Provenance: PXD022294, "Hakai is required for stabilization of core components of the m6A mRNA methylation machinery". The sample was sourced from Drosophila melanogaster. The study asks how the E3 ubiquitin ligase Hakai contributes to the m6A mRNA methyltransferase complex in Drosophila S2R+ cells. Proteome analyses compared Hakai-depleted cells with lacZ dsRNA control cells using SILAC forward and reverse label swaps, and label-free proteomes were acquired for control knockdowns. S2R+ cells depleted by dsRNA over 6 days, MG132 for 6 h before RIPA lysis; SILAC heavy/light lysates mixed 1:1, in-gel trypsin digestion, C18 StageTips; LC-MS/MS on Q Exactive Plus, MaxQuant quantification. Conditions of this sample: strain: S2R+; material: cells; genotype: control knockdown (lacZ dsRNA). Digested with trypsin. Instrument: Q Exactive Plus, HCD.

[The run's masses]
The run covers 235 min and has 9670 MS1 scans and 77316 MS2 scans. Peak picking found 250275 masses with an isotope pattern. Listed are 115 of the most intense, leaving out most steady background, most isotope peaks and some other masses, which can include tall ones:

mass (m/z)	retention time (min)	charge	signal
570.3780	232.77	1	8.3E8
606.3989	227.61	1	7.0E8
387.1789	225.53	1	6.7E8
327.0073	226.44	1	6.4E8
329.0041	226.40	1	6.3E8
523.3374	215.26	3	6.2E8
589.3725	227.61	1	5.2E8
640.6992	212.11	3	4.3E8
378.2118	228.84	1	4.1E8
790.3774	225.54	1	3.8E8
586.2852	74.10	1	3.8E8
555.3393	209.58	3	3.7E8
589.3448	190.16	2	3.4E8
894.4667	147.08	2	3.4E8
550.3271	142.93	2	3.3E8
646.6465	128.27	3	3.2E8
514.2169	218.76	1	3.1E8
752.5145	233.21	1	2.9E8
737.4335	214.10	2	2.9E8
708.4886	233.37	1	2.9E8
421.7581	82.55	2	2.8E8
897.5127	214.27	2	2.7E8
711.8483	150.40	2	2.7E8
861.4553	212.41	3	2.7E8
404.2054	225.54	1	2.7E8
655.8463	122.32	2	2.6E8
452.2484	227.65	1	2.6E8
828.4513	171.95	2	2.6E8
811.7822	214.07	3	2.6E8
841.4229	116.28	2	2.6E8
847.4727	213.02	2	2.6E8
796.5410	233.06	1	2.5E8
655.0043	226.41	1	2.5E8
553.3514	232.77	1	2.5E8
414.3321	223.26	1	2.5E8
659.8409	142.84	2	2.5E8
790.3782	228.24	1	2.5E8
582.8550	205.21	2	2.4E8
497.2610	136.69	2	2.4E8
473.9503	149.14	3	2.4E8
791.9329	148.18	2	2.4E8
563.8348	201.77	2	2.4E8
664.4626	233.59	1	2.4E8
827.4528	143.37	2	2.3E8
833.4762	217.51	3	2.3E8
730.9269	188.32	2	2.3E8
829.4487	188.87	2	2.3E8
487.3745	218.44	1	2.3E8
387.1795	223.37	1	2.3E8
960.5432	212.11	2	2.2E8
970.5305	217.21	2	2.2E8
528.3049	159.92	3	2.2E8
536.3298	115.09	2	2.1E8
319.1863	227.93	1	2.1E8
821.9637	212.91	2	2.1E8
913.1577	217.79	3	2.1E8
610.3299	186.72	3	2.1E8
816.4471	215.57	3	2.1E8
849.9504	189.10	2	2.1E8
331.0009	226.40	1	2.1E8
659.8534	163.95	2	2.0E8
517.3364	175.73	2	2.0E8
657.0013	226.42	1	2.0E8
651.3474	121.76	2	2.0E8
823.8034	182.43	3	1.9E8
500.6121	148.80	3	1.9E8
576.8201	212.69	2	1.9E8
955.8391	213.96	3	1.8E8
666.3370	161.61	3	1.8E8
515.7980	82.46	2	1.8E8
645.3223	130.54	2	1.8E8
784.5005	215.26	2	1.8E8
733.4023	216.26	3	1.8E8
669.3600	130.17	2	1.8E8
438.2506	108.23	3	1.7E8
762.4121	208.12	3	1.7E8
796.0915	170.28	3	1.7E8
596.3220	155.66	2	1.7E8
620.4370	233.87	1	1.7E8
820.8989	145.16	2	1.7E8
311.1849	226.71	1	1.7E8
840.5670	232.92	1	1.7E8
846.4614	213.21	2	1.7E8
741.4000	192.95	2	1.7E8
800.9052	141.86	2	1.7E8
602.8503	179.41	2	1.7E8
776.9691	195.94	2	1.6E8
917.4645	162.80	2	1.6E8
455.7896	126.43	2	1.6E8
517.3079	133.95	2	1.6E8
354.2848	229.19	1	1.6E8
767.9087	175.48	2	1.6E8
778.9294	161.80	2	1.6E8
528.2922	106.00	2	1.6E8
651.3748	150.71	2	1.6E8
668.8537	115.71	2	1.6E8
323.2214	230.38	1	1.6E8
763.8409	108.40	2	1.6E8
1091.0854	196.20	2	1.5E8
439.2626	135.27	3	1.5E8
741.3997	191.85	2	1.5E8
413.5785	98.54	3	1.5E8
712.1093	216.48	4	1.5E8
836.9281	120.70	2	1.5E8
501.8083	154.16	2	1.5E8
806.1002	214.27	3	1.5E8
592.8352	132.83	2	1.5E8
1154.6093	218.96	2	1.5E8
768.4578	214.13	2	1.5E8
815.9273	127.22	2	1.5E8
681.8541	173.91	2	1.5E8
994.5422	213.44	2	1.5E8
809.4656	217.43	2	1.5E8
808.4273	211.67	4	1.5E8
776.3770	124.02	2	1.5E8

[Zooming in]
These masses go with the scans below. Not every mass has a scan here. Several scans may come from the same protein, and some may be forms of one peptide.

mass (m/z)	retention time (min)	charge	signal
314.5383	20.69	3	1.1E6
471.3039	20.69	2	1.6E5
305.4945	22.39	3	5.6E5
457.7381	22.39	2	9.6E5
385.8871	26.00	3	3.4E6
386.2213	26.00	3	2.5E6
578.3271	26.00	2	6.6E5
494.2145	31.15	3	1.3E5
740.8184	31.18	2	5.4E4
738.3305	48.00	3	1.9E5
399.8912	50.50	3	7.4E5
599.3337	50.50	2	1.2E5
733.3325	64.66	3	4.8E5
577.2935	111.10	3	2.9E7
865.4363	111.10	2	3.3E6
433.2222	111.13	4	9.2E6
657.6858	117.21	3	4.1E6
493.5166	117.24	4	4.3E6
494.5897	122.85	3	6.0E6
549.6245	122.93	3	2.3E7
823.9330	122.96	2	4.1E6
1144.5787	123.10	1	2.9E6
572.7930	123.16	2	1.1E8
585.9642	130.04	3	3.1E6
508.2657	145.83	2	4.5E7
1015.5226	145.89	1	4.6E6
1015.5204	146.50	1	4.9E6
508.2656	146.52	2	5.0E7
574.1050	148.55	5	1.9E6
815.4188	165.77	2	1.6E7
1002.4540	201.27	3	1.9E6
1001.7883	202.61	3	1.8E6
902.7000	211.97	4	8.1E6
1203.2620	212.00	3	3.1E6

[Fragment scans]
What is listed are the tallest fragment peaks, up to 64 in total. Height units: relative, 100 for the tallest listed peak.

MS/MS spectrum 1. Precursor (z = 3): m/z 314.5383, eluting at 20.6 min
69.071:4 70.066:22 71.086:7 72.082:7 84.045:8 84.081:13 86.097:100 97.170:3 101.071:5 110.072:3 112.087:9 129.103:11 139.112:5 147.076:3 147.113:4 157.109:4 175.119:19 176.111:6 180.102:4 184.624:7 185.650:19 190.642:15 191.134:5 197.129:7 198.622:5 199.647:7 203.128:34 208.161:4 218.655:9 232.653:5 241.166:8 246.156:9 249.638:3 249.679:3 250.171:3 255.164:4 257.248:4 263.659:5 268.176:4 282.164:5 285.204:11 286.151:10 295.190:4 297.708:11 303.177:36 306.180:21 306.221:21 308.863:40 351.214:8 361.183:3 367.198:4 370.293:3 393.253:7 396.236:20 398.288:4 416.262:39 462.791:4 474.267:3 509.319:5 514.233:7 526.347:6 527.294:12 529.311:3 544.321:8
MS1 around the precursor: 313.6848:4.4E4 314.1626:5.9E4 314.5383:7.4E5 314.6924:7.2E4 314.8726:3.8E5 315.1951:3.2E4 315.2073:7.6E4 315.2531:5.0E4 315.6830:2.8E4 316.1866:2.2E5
Fragment assignments:
  175.119 y1
  303.177 y2
  416.262 y3
  544.321 y4
  393.253 y6++
  285.204 b2
  398.288 b3
  199.647 b3++
  526.347 b4
  157.109 y1-H2O
  286.151 y2-NH3
  527.294 y4-NH3
  268.176 b2-NH3
  190.642 b3-H2O++
  191.134 b3-NH3++
  509.319 b4-NH3
  255.164 b4-NH3++
  370.293 a3
  308.863 p-NH3+++
  84.045 immonium Q-NH3
  84.081 immonium K-NH3
  86.097 immonium L/I
  101.071 immonium Q
  112.087 immonium R-NH3
ID: RKLQIQR (0.99)
From: E3 SUMO-protein ligase RanBP2 (Nup358, A0A0B4K7J2)

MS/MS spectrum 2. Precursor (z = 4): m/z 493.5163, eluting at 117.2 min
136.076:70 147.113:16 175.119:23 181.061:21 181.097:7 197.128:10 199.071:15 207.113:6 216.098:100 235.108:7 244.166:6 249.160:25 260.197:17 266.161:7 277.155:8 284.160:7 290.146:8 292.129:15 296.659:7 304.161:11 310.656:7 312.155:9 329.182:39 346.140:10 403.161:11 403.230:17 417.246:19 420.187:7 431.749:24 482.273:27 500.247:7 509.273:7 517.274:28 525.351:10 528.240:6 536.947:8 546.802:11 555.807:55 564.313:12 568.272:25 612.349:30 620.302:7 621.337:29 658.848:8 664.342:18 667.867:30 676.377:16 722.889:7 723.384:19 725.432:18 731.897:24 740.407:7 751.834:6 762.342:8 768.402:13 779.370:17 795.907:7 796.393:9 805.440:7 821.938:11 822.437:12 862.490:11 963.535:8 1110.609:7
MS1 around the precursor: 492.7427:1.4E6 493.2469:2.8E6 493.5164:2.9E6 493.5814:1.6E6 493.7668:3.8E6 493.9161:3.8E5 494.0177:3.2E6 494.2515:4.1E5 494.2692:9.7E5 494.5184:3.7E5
Fragment assignments:
  147.113 y1
  260.197 y2
  525.351 y4
  725.432 y6
  862.490 y7
  431.749 y7++
  963.535 y8
  482.273 y8++
  1110.609 y9
  555.807 y9++
  612.349 y10++
  676.377 y11++
  740.407 y12++
  821.938 y13++
  216.098 b2
  329.182 b3
  620.302 b5
  546.802 y9-H2O++
  667.867 y11-NH3++
  731.897 y12-NH3++
  199.071 b2-NH3
  312.155 b3-NH3
  249.160 internal-IY-CO
  266.161 internal-HK
  277.155 internal-IY
  292.129 internal-YQ
  420.187 internal-YQQ
  517.274 internal-QQLF
  136.076 immonium Y
  822.437 y13++ 13C
ID: SQIYQQLFTHAEHKLK (0.99)
From: E3 SUMO-protein ligase RanBP2 (Nup358, A0A0B4K7J2)

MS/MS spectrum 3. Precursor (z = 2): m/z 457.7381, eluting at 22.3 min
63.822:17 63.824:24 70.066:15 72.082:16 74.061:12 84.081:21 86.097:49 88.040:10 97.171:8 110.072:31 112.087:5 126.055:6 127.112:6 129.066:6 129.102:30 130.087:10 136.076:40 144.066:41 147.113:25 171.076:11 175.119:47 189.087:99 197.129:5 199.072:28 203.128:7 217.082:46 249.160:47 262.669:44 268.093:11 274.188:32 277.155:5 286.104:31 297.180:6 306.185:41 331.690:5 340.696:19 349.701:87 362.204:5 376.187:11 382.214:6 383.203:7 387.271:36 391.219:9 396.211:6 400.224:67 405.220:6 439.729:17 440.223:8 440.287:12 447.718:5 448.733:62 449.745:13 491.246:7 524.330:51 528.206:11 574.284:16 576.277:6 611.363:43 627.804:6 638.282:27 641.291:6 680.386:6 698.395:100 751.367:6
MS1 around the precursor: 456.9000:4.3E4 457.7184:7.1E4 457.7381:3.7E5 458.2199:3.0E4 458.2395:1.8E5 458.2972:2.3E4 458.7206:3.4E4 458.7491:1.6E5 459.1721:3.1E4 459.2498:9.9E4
Fragment assignments:
  175.119 y1
  274.188 y2
  387.271 y3
  524.330 y4
  262.669 y4++
  611.363 y5
  306.185 y5++
  698.395 y6
  349.701 y6++
  400.224 y7++
  217.082 b2
  528.206 b5
  641.291 b6
  297.180 y5-H2O++
  680.386 y6-H2O
  340.696 y6-H2O++
  391.219 y7-H2O++
  199.072 b2-H2O
  286.104 b3-H2O
  88.040 a1
  189.087 a2
  448.733 p-H2O++
  72.082 immonium V
  74.061 immonium T
  86.097 immonium L/I
  110.072 immonium H
  112.087 immonium R-NH3
ID: DTSSHLVR (0.99)
From: E3 SUMO-protein ligase RanBP2 (Nup358, A0A0B4K7J2)

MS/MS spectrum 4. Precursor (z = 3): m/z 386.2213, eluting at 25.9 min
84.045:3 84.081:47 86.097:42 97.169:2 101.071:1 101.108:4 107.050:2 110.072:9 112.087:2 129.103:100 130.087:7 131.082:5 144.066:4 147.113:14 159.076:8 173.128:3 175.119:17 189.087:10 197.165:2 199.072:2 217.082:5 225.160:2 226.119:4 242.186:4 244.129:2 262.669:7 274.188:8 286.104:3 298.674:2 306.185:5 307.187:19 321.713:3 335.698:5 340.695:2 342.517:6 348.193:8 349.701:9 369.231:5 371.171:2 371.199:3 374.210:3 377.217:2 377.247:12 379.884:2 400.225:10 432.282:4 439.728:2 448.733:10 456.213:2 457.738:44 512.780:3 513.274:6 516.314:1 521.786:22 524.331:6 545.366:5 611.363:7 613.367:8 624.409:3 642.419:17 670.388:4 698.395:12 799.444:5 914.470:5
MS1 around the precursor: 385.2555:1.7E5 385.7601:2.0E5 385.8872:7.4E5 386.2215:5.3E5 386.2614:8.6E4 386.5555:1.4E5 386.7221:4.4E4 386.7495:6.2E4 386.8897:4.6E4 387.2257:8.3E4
Fragment assignments:
  175.119 y1
  274.188 y2
  524.331 y4
  262.669 y4++
  611.363 y5
  306.185 y5++
  698.395 y6
  349.701 y6++
  799.444 y7
  400.225 y7++
  914.470 y8
  457.738 y8++
  521.786 y9++
  348.193 y9+++
  242.186 b2
  340.695 y6-H2O++
  448.733 y8-H2O++
  512.780 y9-H2O++
  513.274 y9-NH3++
  225.160 b2-NH3
  379.884 p-H2O+++
  189.087 internal-TS
  199.072 internal-DT-H2O
  217.082 internal-DT
  244.129 internal-KD
  84.081 immonium K-NH3
  86.097 immonium L/I
  101.108 immonium K
  110.072 immonium H
  112.087 immonium R-NH3
ID: LKDTSSHLVR as its M+1 isotope (0.99)
From: E3 SUMO-protein ligase RanBP2 (Nup358, A0A0B4K7J2)

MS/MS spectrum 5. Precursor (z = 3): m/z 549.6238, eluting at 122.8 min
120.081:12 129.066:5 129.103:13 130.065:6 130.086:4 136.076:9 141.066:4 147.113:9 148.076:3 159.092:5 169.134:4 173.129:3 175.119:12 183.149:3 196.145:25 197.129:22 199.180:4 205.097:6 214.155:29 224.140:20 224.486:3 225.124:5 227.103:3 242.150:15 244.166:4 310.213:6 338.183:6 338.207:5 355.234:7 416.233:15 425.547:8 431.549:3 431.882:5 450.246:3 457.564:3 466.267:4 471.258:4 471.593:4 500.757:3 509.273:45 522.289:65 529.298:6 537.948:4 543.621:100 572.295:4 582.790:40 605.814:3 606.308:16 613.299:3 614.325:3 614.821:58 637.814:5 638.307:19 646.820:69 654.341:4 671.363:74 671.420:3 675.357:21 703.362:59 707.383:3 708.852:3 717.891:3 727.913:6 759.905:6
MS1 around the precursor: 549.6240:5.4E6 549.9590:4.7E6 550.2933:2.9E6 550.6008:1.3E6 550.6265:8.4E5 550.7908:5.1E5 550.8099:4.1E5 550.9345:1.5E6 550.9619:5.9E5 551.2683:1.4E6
Fragment assignments:
  175.119 y1
  450.246 y4
  675.357 y6
  338.183 y6++
  416.233 y7++
  509.273 y8++
  582.790 y9++
  646.820 y10++
  431.549 y10+++
  703.362 y11++
  759.905 y12++
  242.150 b2
  355.234 b3
  500.757 y8-NH3++
  614.821 y10-CH4SO++
  638.307 y10-NH3++
  671.363 y11-CH4SO++
  224.140 b2-H2O
  225.124 b2-NH3
  338.207 b3-NH3
  466.267 b4-NH3
  613.299 b5-NH3
  654.341 b11-H2O++
  214.155 a2
  543.621 p-H2O+++
  129.066 internal-GA
  120.081 immonium F
  159.092 immonium W
  431.882 y10+++ 13C
ID: QLIQM[+15.9949]WRPQGAFR (0.99)
From: E3 SUMO-protein ligase RanBP2 (Nup358, A0A0B4K7J2)

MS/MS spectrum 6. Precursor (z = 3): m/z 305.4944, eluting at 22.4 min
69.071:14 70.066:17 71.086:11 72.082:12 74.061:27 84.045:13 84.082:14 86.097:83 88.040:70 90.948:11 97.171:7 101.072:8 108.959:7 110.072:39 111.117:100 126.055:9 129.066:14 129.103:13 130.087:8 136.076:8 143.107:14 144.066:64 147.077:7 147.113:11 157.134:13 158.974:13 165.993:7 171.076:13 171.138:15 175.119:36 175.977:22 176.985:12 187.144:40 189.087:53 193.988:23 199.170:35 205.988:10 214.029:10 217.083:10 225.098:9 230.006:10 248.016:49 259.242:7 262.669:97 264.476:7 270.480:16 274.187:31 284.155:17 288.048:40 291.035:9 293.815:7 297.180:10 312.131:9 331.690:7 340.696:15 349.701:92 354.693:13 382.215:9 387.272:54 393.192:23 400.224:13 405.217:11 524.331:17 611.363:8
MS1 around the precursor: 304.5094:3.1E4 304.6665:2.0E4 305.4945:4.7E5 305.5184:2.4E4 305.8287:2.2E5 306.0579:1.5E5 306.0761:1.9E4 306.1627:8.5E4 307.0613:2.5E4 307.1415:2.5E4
Same neutral mass as scan 3, in a different charge state and at about the same time. Recurring here: that scan's y1, y2, y3, y4, y4++, y5, y6++ and y7++.
Fragment assignments:
  175.119 y1
  274.187 y2
  387.272 y3
  524.331 y4
  262.669 y4++
  611.363 y5
  349.701 y6++
  400.224 y7++
  217.083 b2
  297.180 y5-H2O++
  340.696 y6-H2O++
  88.040 a1
  189.087 a2
  225.098 internal-SH
  312.131 internal-SSH
  72.082 immonium V
  74.061 immonium T
  86.097 immonium L/I
  110.072 immonium H
ID: DTSSHLVR (0.99)
From: E3 SUMO-protein ligase RanBP2 (Nup358, A0A0B4K7J2)

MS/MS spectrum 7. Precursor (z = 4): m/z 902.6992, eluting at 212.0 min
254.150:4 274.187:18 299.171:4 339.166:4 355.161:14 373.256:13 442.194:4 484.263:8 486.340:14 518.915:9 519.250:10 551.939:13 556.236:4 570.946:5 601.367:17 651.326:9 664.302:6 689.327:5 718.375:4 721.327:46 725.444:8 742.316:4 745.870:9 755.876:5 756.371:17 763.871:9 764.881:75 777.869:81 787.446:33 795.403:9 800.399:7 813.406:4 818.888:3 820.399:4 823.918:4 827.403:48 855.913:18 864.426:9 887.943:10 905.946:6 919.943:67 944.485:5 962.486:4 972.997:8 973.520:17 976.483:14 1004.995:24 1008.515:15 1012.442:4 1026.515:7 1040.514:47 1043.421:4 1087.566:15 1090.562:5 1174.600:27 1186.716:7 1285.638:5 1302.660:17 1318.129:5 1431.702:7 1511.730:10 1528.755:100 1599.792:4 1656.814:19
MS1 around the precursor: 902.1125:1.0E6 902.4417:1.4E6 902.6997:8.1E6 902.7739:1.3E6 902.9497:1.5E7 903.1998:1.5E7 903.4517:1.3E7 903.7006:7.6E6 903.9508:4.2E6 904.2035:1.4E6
Fragment assignments:
  274.187 y2
  373.256 y3
  486.340 y4
  601.367 y5
  787.446 y6
  973.520 y7
  1087.566 y8
  1174.600 y9
  1302.660 y10
  1431.702 y11
  1528.755 y12
  764.881 y12++
  1599.792 y13
  800.399 y13++
  1656.814 y14
  484.263 b5
  718.375 b7
  1012.442 b9
  664.302 b12++
  721.327 b13++
  777.869 b14++
  518.915 b14+++
  827.403 b15++
  551.939 b15+++
  855.913 b16++
  570.946 b16+++
  919.943 b17++
  976.483 b18++
  651.326 b18+++
  1004.995 b19++
  1040.514 b20++
  1318.129 b25++
  1285.638 y10-NH3
  1511.730 y12-NH3
  755.876 y12-H2O++
  756.371 y12-NH3++
  820.399 y14-NH3++
  818.888 b15-NH3++
  299.171 internal-ANL
  355.161 internal-PEQ
  442.194 internal-PEQS
  556.236 internal-PEQSN
  742.316 internal-PEQSNW
  519.250 b14+++ 13C
ID: NAAARPHM[+15.9949]M[+15.9949]PFANLVGQLGAPEQSNWWDLVVR (0.99)
From: E3 SUMO-protein ligase RanBP2 (Nup358, A0A0B4K7J2)

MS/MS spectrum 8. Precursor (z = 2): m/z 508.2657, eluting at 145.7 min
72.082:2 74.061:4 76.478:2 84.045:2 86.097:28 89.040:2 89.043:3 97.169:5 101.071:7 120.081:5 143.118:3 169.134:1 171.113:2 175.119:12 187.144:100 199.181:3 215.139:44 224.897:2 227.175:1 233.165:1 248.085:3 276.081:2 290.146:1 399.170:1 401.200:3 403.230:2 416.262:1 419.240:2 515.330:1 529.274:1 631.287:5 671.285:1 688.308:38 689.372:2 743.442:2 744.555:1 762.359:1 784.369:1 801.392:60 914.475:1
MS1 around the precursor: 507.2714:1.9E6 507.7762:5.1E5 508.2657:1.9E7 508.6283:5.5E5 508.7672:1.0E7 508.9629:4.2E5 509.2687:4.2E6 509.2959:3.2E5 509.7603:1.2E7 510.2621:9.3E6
Fragment assignments:
  175.119 y1
  290.146 y2
  403.230 y3
  631.287 y4
  688.308 y5
  801.392 y6
  401.200 y6++
  914.475 y7
  215.139 b2
  671.285 y5-NH3
  784.369 y6-NH3
  74.061 a1
  187.144 a2
  143.118 internal-LG-CO
  171.113 internal-LG
  199.181 internal-LL-CO
  227.175 internal-LL
  399.170 internal-LGC[+125.0477]
  86.097 immonium L/I
ID: TLLGC[+125.0477]LDR (0.99)
From: E3 SUMO-protein ligase RanBP2 (Nup358, A0A0B4K7J2)

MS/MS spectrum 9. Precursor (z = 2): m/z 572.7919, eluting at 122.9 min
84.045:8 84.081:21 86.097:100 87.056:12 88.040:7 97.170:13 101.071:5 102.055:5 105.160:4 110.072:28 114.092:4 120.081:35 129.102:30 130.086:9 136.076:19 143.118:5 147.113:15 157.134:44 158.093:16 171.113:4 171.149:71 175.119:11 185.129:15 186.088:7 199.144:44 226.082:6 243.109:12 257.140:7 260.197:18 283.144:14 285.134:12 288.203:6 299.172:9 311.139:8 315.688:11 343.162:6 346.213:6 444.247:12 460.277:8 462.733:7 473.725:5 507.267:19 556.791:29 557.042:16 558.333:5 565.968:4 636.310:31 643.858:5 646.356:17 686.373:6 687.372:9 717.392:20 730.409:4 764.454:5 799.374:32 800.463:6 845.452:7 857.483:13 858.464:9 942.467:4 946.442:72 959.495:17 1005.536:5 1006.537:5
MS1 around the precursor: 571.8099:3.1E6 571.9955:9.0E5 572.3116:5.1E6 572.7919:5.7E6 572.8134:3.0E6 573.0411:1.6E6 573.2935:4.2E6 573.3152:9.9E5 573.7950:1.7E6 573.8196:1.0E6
Fragment assignments:
  175.119 y1
  507.267 y4
  636.310 y5
  799.374 y6
  946.442 y7
  473.725 y7++
  199.144 b2
  346.213 b3
  158.093 y1-NH3
  171.149 a2
  84.045 immonium E-H2O
  101.071 immonium Q
  102.055 immonium E
  120.081 immonium F
  136.076 immonium Y
ID: VVFYEGFQR (0.99)
From: E3 SUMO-protein ligase RanBP2 (Nup358, A0A0B4K7J2)
Likely also present: ALNQAWAELK, 2+, precursor 572.31. Ions: y1 147.113, b2 185.129, y2 260.197, b3 299.172, y4 460.277, y5 646.356, y6 717.392, y7 845.452, y8 959.495

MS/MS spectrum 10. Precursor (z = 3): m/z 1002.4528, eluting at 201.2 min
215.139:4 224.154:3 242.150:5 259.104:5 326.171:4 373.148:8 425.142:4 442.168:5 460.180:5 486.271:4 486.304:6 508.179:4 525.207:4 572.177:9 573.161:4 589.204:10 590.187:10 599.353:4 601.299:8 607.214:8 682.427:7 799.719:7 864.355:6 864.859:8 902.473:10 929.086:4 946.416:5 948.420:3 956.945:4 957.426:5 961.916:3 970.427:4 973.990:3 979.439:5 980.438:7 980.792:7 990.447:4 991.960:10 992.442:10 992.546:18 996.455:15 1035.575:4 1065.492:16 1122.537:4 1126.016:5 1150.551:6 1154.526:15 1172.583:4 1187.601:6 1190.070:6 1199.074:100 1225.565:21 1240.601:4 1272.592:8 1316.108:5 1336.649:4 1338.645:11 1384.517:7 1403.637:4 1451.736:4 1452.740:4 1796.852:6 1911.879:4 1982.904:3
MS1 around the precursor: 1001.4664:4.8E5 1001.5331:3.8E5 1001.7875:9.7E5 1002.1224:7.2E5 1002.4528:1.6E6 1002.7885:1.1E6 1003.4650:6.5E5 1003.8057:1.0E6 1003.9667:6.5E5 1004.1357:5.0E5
Fragment assignments:
  996.455 y7
  1154.526 y9
  1225.565 y10
  1338.645 y11
  1451.736 y12
  1796.852 y15
  1911.879 y16
  1982.904 y17
  991.960 y17++
  1065.492 y18++
  1150.551 y20++
  1199.074 y21++
  1272.592 y22++
  1316.108 y23++
  259.104 b3
  373.148 b4
  460.180 b5
  607.214 b6
  979.439 y7-NH3
  1190.070 y21-H2O++
  1240.601 y22-CH4SO++
  442.168 b5-H2O
  589.204 b6-H2O
  590.187 b6-NH3
  486.271 internal-PGLFA
  601.299 internal-PGLFAD
  980.438 y7-NH3 13C
  1452.740 y12 13C
ID: NSGNSM[+15.9949]PGLFADSEELLASAHQQC[+125.0477]LDK as its M+2 isotope (0.99)
From: E3 SUMO-protein ligase RanBP2 (Nup358, A0A0B4K7J2)

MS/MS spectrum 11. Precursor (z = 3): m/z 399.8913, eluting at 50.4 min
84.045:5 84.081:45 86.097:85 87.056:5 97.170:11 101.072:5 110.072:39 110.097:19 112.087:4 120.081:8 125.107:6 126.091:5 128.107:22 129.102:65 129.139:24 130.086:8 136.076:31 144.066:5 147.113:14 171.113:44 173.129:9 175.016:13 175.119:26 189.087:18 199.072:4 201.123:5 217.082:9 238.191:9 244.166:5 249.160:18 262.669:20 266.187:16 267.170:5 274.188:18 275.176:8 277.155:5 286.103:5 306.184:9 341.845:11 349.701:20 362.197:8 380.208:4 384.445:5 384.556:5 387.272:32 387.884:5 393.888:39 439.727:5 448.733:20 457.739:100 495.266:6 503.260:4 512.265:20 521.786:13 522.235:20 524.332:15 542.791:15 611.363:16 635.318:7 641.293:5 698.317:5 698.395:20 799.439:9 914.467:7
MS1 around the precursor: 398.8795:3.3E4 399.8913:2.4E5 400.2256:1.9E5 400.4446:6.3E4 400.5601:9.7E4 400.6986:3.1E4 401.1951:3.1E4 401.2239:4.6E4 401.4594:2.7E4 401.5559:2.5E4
Against scan 3, this peptide measures about 283.19 Da heavier. The peaks in common include that scan's y2, y3, y4, y4++, y5, y5++, y6 and y6++.
Fragment assignments:
  175.119 y1
  274.188 y2
  387.272 y3
  524.332 y4
  262.669 y4++
  611.363 y5
  306.184 y5++
  698.395 y6
  349.701 y6++
  799.439 y7
  914.467 y8
  457.739 y8++
  521.786 y9++
  448.733 y8-H2O++
  266.187 b2-H2O
  267.170 b2-NH3
  128.107 a1
  393.888 p-H2O+++
  189.087 internal-TS
  199.072 internal-DT-H2O
  217.082 internal-DT
  84.081 immonium K-NH3
  86.097 immonium L/I
  110.072 immonium H
  112.087 immonium R-NH3
ID: [+42.0106]-LKDTSSHLVR (0.85); or none of these (0.15)
From: E3 SUMO-protein ligase RanBP2 (Nup358, A0A0B4K7J2)

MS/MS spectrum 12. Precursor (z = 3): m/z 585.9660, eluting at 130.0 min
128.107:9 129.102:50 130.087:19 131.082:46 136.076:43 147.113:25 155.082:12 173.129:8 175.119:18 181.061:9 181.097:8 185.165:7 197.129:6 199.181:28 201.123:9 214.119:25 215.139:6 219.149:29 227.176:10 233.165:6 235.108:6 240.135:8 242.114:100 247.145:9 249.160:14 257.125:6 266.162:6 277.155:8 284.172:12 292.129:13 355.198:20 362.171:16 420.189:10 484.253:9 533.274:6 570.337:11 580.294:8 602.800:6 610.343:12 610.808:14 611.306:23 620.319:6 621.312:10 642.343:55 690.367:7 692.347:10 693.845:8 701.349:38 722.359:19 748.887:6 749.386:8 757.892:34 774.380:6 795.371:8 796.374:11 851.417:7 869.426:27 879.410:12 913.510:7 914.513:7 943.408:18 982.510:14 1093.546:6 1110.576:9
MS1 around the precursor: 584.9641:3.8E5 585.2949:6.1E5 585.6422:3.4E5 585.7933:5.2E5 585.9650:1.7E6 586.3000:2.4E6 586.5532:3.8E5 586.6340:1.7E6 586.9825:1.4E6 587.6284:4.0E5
Fragment assignments:
  147.113 y1
  284.172 y2
  484.253 y4
  621.312 y5
  722.359 y6
  869.426 y7
  982.510 y8
  1110.576 y9
  701.349 y11++
  757.892 y12++
  242.114 b2
  355.198 b3
  774.380 b6
  129.102 y1-H2O
  130.087 y1-NH3
  266.162 y2-H2O
  851.417 y7-H2O
  1093.546 y9-NH3
  610.808 y10-H2O++
  611.306 y10-NH3++
  692.347 y11-H2O++
  748.887 y12-H2O++
  749.386 y12-NH3++
  214.119 a2
  580.294 p-NH3+++
  249.160 internal-IY-CO
  257.125 internal-QQ
  277.155 internal-IY
  292.129 internal-YQ
  420.189 internal-YQQ
  533.274 internal-QIYQ
  136.076 immonium Y
ID: [+26.0157]-SQIYQQLFTHAEHK (0.75); or none of these (0.25)
From: E3 SUMO-protein ligase RanBP2 (Nup358, A0A0B4K7J2), if the peptide is right

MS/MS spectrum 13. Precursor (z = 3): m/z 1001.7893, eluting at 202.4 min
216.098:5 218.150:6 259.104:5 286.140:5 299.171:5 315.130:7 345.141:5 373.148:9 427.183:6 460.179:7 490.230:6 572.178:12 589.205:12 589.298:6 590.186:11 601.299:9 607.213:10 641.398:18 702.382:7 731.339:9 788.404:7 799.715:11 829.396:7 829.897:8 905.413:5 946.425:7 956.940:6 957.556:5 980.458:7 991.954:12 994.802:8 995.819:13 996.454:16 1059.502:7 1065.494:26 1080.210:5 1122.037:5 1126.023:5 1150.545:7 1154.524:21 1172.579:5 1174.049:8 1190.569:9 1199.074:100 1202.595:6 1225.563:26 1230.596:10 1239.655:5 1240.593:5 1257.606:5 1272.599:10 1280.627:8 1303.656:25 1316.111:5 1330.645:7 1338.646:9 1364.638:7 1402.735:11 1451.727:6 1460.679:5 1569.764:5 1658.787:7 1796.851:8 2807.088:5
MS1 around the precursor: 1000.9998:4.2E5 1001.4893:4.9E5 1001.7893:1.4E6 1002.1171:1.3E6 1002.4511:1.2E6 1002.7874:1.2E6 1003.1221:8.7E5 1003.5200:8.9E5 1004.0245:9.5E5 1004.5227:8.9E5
Fragment assignments:
  731.339 y5
  996.454 y7
  1154.524 y9
  1225.563 y10
  1338.646 y11
  1451.727 y12
  1796.851 y15
  991.954 y17++
  1065.494 y18++
  1122.037 y19++
  1150.545 y20++
  1199.074 y21++
  1272.599 y22++
  1316.111 y23++
  259.104 b3
  373.148 b4
  460.179 b5
  607.213 b6
  1190.569 y21-NH3++
  1240.593 y22-CH4SO++
  589.205 b6-H2O
  590.186 b6-NH3
  980.458 p-CH4SO+++
  601.299 internal-PGLFAD
ID: NSGNSM[+15.9949]PGLFADSEELLASAHQQC[+125.0477]LDK (0.99)
From: E3 SUMO-protein ligase RanBP2 (Nup358, A0A0B4K7J2)

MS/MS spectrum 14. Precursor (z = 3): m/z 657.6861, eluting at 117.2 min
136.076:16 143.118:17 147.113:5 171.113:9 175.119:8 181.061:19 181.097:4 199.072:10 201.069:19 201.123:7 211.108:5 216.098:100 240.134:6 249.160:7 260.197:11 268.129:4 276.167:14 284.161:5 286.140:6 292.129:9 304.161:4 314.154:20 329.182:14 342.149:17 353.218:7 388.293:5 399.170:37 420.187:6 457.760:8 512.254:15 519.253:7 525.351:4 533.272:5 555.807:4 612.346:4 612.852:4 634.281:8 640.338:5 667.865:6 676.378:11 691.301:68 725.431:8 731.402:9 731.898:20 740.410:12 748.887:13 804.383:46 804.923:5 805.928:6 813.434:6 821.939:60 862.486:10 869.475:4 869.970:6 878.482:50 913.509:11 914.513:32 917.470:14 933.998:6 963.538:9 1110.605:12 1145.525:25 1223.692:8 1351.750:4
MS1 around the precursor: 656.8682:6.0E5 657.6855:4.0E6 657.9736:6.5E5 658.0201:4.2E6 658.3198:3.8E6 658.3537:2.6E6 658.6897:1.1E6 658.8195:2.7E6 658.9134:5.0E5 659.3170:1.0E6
The same neutral mass as scan 2, in a different charge state and at about the same time. Shared peaks include that scan's y7, y8, y9, y9++, y10++, y11++, y12++ and y13++.
Fragment assignments:
  147.113 y1
  260.197 y2
  388.293 y3
  525.351 y4
  725.431 y6
  862.486 y7
  963.538 y8
  1110.605 y9
  555.807 y9++
  1223.692 y10
  612.346 y10++
  1351.750 y11
  676.378 y11++
  740.410 y12++
  821.939 y13++
  878.482 y14++
  216.098 b2
  329.182 b3
  667.865 y11-NH3++
  731.402 y12-H2O++
  731.898 y12-NH3++
  869.475 y14-H2O++
  869.970 y14-NH3++
  933.998 y15-NH3++
  199.072 b2-NH3
  292.129 internal-YQ
  420.187 internal-YQQ
  533.272 internal-QIYQ
  136.076 immonium Y
  612.852 y10++ 13C
ID: SQIYQQLFTHAEHKLK (0.99)
From: E3 SUMO-protein ligase RanBP2 (Nup358, A0A0B4K7J2)
Likely also present: AVC[+125.0477]LIGDQDTR, 2+, precursor 658.32. Ions: b2 171.113, y1 175.119, y2 276.167, b3 399.170, b4 512.254, y4 519.253, y5 634.281, y6 691.301, y7 804.383, y8 917.470, y9 1145.525

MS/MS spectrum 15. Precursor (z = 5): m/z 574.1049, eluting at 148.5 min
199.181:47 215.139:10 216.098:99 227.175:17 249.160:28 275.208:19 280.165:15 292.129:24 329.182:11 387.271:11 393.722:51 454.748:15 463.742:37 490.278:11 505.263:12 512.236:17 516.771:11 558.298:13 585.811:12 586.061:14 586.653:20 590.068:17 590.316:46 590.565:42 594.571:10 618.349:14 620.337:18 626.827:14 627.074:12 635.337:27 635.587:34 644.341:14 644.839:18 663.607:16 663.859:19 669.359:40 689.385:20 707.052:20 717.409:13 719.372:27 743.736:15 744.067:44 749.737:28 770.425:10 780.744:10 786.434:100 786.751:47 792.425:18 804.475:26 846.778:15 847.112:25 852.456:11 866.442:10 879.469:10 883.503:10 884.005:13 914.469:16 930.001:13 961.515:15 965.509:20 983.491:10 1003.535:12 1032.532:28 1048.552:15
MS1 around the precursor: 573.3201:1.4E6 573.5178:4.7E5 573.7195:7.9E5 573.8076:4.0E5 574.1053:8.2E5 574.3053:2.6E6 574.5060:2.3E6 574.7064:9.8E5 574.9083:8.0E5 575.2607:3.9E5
Relative to scan 14, the neutral mass is about 895.45 Da heavier. The peaks in common include that scan's b2 and b3. Moved by the same mass, divided by the ion's charge: scan 14's y9++ to 1003.535 (y17++ here).
Fragment assignments:
  387.271 y3
  914.469 y8
  879.469 y15++
  586.653 y15+++
  930.001 y16++
  620.337 y16+++
  1003.535 y17++
  669.359 y17+++
  707.052 y18+++
  749.737 y19+++
  792.425 y20+++
  846.778 y21+++
  216.098 b2
  329.182 b3
  847.112 y21+++ 13C
ID: SQIYQQLFTHAEHKLKDTSSHLVR (0.90)
From: E3 SUMO-protein ligase RanBP2 (Nup358, A0A0B4K7J2)
Likely also present: LLVRPVM[+15.9949]QQGVSKVDVYFPAIDDKK, 5+, precursor 573.12. Ions: b2 227.175, y2 275.208, y4 505.263, y5 618.349, y6 689.385, y7 786.434

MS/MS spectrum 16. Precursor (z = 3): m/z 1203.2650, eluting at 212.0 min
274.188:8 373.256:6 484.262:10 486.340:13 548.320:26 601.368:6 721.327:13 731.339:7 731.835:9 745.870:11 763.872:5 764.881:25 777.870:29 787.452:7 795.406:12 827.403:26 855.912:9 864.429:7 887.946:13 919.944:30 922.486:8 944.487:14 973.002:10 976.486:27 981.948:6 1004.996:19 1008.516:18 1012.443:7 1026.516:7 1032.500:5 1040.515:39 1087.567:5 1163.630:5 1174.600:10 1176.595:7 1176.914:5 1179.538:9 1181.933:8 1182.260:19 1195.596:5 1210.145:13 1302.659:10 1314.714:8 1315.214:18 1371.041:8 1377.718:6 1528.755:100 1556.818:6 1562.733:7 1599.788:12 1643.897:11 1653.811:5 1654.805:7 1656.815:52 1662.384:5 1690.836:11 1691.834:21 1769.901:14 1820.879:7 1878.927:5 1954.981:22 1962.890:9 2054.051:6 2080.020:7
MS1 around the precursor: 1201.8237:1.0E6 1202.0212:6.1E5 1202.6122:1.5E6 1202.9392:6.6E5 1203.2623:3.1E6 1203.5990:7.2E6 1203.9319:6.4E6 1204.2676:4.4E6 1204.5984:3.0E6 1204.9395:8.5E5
Same neutral mass as scan 7, at another charge and at about the same time. The peaks in common include scan 7's y6, y8, y9, y10, y12, y12++, y13 and y14.
Fragment assignments:
  274.188 y2
  373.256 y3
  486.340 y4
  601.368 y5
  787.452 y6
  1087.567 y8
  1174.600 y9
  1302.659 y10
  1528.755 y12
  764.881 y12++
  1599.788 y13
  1656.815 y14
  1769.901 y15
  1954.981 y17
  2054.051 y18
  484.262 b5
  1012.443 b9
  721.327 b13++
  777.870 b14++
  1653.811 b15
  827.403 b15++
  855.912 b16++
  919.944 b17++
  976.486 b18++
  1004.996 b19++
  2080.020 b20
  1040.515 b20++
  1820.879 b17-H2O
  1181.933 p-CH4SO+++
  1182.260 p-CH4SO+++ 13C
  1654.805 b15 13C
ID: NAAARPHM[+15.9949]M[+15.9949]PFANLVGQLGAPEQSNWWDLVVR (0.99)
From: E3 SUMO-protein ligase RanBP2 (Nup358, A0A0B4K7J2)

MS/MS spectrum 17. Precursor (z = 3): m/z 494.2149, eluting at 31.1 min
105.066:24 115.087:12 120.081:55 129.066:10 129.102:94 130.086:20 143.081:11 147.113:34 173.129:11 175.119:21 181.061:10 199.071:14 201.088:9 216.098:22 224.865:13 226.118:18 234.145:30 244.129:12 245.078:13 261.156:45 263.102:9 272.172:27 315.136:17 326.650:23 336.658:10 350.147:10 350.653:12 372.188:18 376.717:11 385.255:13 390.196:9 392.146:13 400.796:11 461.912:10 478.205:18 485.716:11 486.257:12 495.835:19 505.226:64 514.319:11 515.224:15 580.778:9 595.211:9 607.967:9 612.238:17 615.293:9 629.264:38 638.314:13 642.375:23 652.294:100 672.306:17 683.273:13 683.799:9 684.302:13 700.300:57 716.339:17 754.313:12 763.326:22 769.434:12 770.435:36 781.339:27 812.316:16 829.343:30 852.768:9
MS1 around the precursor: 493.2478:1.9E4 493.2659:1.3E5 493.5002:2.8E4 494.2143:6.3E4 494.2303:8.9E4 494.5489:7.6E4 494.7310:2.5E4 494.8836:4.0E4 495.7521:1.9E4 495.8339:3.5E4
Fragment assignments:
  147.113 y1
  261.156 y2
  390.196 y3
  505.226 y4
  652.294 y5
  326.650 y5++
  781.339 y6
  683.799 y11++
  515.224 b4
  629.264 b5
  315.136 b5++
  700.300 b6
  350.653 b6++
  829.343 b7
  129.102 y1-H2O
  130.086 y1-NH3
  244.129 y2-NH3
  372.188 y3-H2O
  763.326 y6-H2O
  612.238 b5-NH3
  683.273 b6-NH3
  812.316 b7-NH3
  672.306 a6
  201.088 internal-AE
  245.078 internal-DE
  263.102 internal-FD
  392.146 internal-EFD
  120.081 immonium F
  684.302 y11++ 13C
ID: NDRENAEFDENK (0.99)
From: E3 SUMO-protein ligase RanBP2 (Nup358, A0A0B4K7J2)

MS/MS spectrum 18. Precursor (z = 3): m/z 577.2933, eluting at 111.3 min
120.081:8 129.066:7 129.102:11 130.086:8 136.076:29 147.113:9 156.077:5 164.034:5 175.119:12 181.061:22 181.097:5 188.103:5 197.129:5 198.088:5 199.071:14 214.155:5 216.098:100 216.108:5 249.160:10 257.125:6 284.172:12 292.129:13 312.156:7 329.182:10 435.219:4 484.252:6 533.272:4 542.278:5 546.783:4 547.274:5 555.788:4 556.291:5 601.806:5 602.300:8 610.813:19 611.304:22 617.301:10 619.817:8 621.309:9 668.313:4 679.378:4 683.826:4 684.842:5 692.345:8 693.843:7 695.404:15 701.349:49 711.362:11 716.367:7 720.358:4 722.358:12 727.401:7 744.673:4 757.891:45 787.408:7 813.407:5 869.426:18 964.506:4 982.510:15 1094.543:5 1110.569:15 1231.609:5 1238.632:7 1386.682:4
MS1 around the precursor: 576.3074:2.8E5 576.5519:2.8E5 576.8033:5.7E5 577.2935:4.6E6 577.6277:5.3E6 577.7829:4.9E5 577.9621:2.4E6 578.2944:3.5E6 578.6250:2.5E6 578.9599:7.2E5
Compared with scan 2, this peptide measures about 241.18 Da lighter. Recurring here: scan 2's b2, b3 and y1. Moved by the same mass: that scan's y4 to 284.172 (y2 here), y6 to 484.252 (y4 here), y7 to 621.309 (y5 here), y8 to 722.358 (y6 here), y9 to 869.426 (y7 here).
Fragment assignments:
  147.113 y1
  284.172 y2
  484.252 y4
  621.309 y5
  722.358 y6
  869.426 y7
  435.219 y7++
  982.510 y8
  1110.569 y9
  555.788 y9++
  1238.632 y10
  619.817 y10++
  701.349 y11++
  757.891 y12++
  216.098 b2
  329.182 b3
  129.102 y1-H2O
  130.086 y1-NH3
  964.506 y8-H2O
  546.783 y9-H2O++
  547.274 y9-NH3++
  610.813 y10-H2O++
  611.304 y10-NH3++
  692.345 y11-H2O++
  813.407 y13-NH3++
  198.088 b2-H2O
  199.071 b2-NH3
  312.156 b3-NH3
  188.103 a2
  257.125 internal-QQ
  292.129 internal-YQ
  533.272 internal-QIYQ
  120.081 immonium F
  136.076 immonium Y
ID: SQIYQQLFTHAEHK (0.99)
From: E3 SUMO-protein ligase RanBP2 (Nup358, A0A0B4K7J2)

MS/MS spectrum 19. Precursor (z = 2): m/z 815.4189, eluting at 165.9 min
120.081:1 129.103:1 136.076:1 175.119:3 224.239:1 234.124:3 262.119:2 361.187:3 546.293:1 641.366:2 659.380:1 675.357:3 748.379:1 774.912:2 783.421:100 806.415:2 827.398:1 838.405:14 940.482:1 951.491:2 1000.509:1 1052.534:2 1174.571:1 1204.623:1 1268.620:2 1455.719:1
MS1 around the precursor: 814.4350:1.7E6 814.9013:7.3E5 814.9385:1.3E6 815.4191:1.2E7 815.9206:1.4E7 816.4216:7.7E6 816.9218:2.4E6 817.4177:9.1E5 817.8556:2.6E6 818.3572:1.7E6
Fragment assignments:
  175.119 y1
  675.357 y6
  1052.534 b8
  1455.719 b12
  1000.509 y8-NH3
  783.421 p-CH4SO++
  806.415 p-H2O++
  120.081 immonium F
ID: [-17.0265]-QLIQM[+15.9949]WRPQGAFR (0.90)
From: E3 SUMO-protein ligase RanBP2 (Nup358, A0A0B4K7J2)

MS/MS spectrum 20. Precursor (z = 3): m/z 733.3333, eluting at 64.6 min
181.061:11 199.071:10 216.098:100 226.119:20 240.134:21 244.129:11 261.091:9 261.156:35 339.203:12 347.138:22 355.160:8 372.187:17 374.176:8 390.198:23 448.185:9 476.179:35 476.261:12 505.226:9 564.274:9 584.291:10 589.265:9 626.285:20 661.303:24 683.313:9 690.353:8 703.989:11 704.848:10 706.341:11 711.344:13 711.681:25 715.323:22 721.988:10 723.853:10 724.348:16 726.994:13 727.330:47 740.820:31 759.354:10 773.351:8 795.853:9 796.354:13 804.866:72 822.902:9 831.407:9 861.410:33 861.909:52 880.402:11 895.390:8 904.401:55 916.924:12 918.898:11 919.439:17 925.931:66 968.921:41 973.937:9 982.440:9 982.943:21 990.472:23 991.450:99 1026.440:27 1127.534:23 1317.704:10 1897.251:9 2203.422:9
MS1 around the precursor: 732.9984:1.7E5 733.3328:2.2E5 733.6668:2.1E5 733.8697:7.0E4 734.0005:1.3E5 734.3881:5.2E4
Fragment assignments:
  261.156 y2
  390.198 y3
  505.226 y4
  626.285 y10++
  740.820 y12++
  804.866 y13++
  861.410 y14++
  925.931 y15++
  991.450 y16++
  661.303 y16+++
  703.989 y17+++
  216.098 b2
  347.138 b3
  476.179 b4
  589.265 b5
  831.407 b7
  773.351 b13++
  904.401 b15++
  968.921 b16++
  244.129 y2-NH3
  372.187 y3-H2O
  796.354 y13-NH3++
  916.924 y15-H2O++
  982.440 y16-H2O++
  982.943 y16-NH3++
  199.071 b2-NH3
  895.390 b15-H2O++
  448.185 a4
  726.994 p-H2O+++
  727.330 p-NH3+++
  261.091 internal-ME
  374.176 internal-MEI
  861.909 y14++ 13C
ID: SQMEIKNDRENAEFDENK as its M+1 isotope (0.99)
From: E3 SUMO-protein ligase RanBP2 (Nup358, A0A0B4K7J2)

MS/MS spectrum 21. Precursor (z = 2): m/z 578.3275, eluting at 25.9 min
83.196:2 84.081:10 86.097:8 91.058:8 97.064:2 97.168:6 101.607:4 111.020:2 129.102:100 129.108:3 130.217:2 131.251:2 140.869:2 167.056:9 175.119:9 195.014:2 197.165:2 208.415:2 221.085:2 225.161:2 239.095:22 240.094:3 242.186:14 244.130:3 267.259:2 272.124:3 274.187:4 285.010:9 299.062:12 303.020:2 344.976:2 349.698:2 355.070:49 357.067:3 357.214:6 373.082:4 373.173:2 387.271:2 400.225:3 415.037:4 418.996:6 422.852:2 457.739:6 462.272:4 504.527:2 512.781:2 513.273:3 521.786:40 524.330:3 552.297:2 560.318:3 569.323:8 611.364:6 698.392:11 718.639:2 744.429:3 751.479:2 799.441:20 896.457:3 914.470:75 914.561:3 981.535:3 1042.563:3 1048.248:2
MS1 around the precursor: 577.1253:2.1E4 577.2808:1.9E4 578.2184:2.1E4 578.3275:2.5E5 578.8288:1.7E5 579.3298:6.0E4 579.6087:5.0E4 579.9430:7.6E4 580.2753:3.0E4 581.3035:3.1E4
Against scan 11, this peptide measures about 42.01 Da lighter. The peaks in common include scan 11's y4, y5, y6, y6++, y7, y8, y8++ and y9++.
Fragment assignments:
  175.119 y1
  274.187 y2
  387.271 y3
  524.330 y4
  611.364 y5
  698.392 y6
  349.698 y6++
  799.441 y7
  400.225 y7++
  914.470 y8
  457.739 y8++
  1042.563 y9
  521.786 y9++
  242.186 b2
  357.214 b3
  981.535 b9
  896.457 y8-H2O
  512.781 y9-H2O++
  513.273 y9-NH3++
  225.161 b2-NH3
  569.323 p-H2O++
  244.130 internal-KD
  84.081 immonium K-NH3
  86.097 immonium L/I
ID: LKDTSSHLVR (0.99)
From: E3 SUMO-protein ligase RanBP2 (Nup358, A0A0B4K7J2)

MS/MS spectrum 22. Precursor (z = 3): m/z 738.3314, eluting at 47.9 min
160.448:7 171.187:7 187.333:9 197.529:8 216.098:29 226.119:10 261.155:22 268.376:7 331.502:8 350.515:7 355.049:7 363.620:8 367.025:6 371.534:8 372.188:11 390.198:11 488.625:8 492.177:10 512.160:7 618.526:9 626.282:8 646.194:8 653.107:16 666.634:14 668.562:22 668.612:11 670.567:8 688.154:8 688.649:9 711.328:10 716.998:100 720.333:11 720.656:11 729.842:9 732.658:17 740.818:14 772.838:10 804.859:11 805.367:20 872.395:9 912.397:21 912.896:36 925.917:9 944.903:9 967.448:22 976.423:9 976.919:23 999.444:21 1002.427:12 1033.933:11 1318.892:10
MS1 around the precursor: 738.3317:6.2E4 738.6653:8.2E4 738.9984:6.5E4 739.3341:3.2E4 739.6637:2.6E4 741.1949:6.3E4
Fragment assignments:
  261.155 y2
  390.198 y3
  626.282 y10++
  740.818 y12++
  804.859 y13++
  999.444 y16++
  666.634 y16+++
  216.098 b2
  492.177 b4
  912.397 b15++
  976.919 b16++
  1033.933 b17++
  372.188 y3-H2O
  967.448 y16-CH4SO++
  772.838 b13-NH3++
  716.998 p-CH4SO+++
  732.658 p-NH3+++
  805.367 y13++ 13C
  912.896 b15++ 13C
ID: SQM[+15.9949]EIKNDRENAEFDENK (0.99)
From: E3 SUMO-protein ligase RanBP2 (Nup358, A0A0B4K7J2)

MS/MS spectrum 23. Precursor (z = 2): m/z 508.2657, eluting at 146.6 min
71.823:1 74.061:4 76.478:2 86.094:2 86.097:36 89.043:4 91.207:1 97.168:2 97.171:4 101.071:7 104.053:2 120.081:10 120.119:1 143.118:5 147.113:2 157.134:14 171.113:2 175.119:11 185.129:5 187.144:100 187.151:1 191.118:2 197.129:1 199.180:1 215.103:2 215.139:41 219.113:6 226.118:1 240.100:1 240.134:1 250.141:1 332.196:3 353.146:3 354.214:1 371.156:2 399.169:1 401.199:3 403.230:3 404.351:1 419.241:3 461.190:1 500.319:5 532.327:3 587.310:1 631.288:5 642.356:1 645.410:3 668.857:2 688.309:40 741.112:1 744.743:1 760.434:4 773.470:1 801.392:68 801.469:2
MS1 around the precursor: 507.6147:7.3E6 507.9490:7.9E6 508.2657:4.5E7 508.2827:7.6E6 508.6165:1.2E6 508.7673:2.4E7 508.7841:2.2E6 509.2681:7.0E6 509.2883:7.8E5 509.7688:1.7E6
Same precursor as scan 8. The peaks in common include scan 8's b2, y1, y3, y4, y5, y6 and y6++.
Fragment assignments:
  175.119 y1
  403.230 y3
  631.288 y4
  688.309 y5
  801.392 y6
  401.199 y6++
  215.139 b2
  197.129 b2-H2O
  74.061 a1
  187.144 a2
  143.118 internal-LG-CO
  171.113 internal-LG
  399.169 internal-LGC[+125.0477]
  86.097 immonium L/I
ID: TLLGC[+125.0477]LDR (0.95)
From: E3 SUMO-protein ligase RanBP2 (Nup358, A0A0B4K7J2)

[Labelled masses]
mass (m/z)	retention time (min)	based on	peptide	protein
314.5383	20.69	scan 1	RKLQIQR	Nup358
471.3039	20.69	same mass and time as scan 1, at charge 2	RKLQIQR	Nup358
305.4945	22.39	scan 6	DTSSHLVR	Nup358
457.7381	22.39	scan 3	DTSSHLVR	Nup358
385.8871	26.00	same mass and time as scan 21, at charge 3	LKDTSSHLVR	Nup358
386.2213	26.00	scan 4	LKDTSSHLVR as its M+1 isotope	Nup358
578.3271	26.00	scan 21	LKDTSSHLVR	Nup358
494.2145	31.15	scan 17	NDRENAEFDENK	Nup358
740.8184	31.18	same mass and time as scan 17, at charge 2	NDRENAEFDENK	Nup358
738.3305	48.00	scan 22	SQM[+15.9949]EIKNDRENAEFDENK	Nup358
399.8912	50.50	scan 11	[+42.0106]-LKDTSSHLVR	Nup358
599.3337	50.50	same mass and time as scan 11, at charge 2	[+42.0106]-LKDTSSHLVR	Nup358
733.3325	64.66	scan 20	SQMEIKNDRENAEFDENK as its M+1 isotope	Nup358
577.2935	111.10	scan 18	SQIYQQLFTHAEHK	Nup358
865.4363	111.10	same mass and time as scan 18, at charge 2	SQIYQQLFTHAEHK	Nup358
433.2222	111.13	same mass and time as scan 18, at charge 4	SQIYQQLFTHAEHK	Nup358
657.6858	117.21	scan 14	SQIYQQLFTHAEHKLK	Nup358
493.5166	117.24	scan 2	SQIYQQLFTHAEHKLK	Nup358
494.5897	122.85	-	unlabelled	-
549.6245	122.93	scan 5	QLIQM[+15.9949]WRPQGAFR	Nup358
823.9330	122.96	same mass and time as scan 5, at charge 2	QLIQM[+15.9949]WRPQGAFR	Nup358
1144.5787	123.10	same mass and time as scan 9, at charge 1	VVFYEGFQR	Nup358
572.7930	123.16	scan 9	VVFYEGFQR	Nup358
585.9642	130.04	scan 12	[+26.0157]-SQIYQQLFTHAEHK (uncertain)	Nup358, if the peptide is right
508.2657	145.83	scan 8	TLLGC[+125.0477]LDR	Nup358
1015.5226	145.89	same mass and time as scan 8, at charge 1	TLLGC[+125.0477]LDR	Nup358
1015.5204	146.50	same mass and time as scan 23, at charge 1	TLLGC[+125.0477]LDR	Nup358
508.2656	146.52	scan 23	TLLGC[+125.0477]LDR	Nup358
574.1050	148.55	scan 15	SQIYQQLFTHAEHKLKDTSSHLVR	Nup358
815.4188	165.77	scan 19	[-17.0265]-QLIQM[+15.9949]WRPQGAFR	Nup358
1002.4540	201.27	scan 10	NSGNSM[+15.9949]PGLFADSEELLASAHQQC[+125.0477]LDK as its M+2 isotope	Nup358
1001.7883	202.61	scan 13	NSGNSM[+15.9949]PGLFADSEELLASAHQQC[+125.0477]LDK	Nup358
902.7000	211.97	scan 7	NAAARPHM[+15.9949]M[+15.9949]PFANLVGQLGAPEQSNWWDLVVR	Nup358
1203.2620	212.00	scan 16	NAAARPHM[+15.9949]M[+15.9949]PFANLVGQLGAPEQSNWWDLVVR	Nup358

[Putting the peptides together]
- Scans 1, 2, 3, 4, 5, 6, 7, 8, 9, 10, 11, 13, 14, 15, 16, 17, 18, 19, 20, 21, 22 and 23: 13 peptides of E3 SUMO-protein ligase RanBP2 (Nup358, A0A0B4K7J2). These scans cover residues 365-377, 384-436, 440-463, 516-524, 556-562 and 574-605 of its 2718 residues. Scan 12 may belong here too.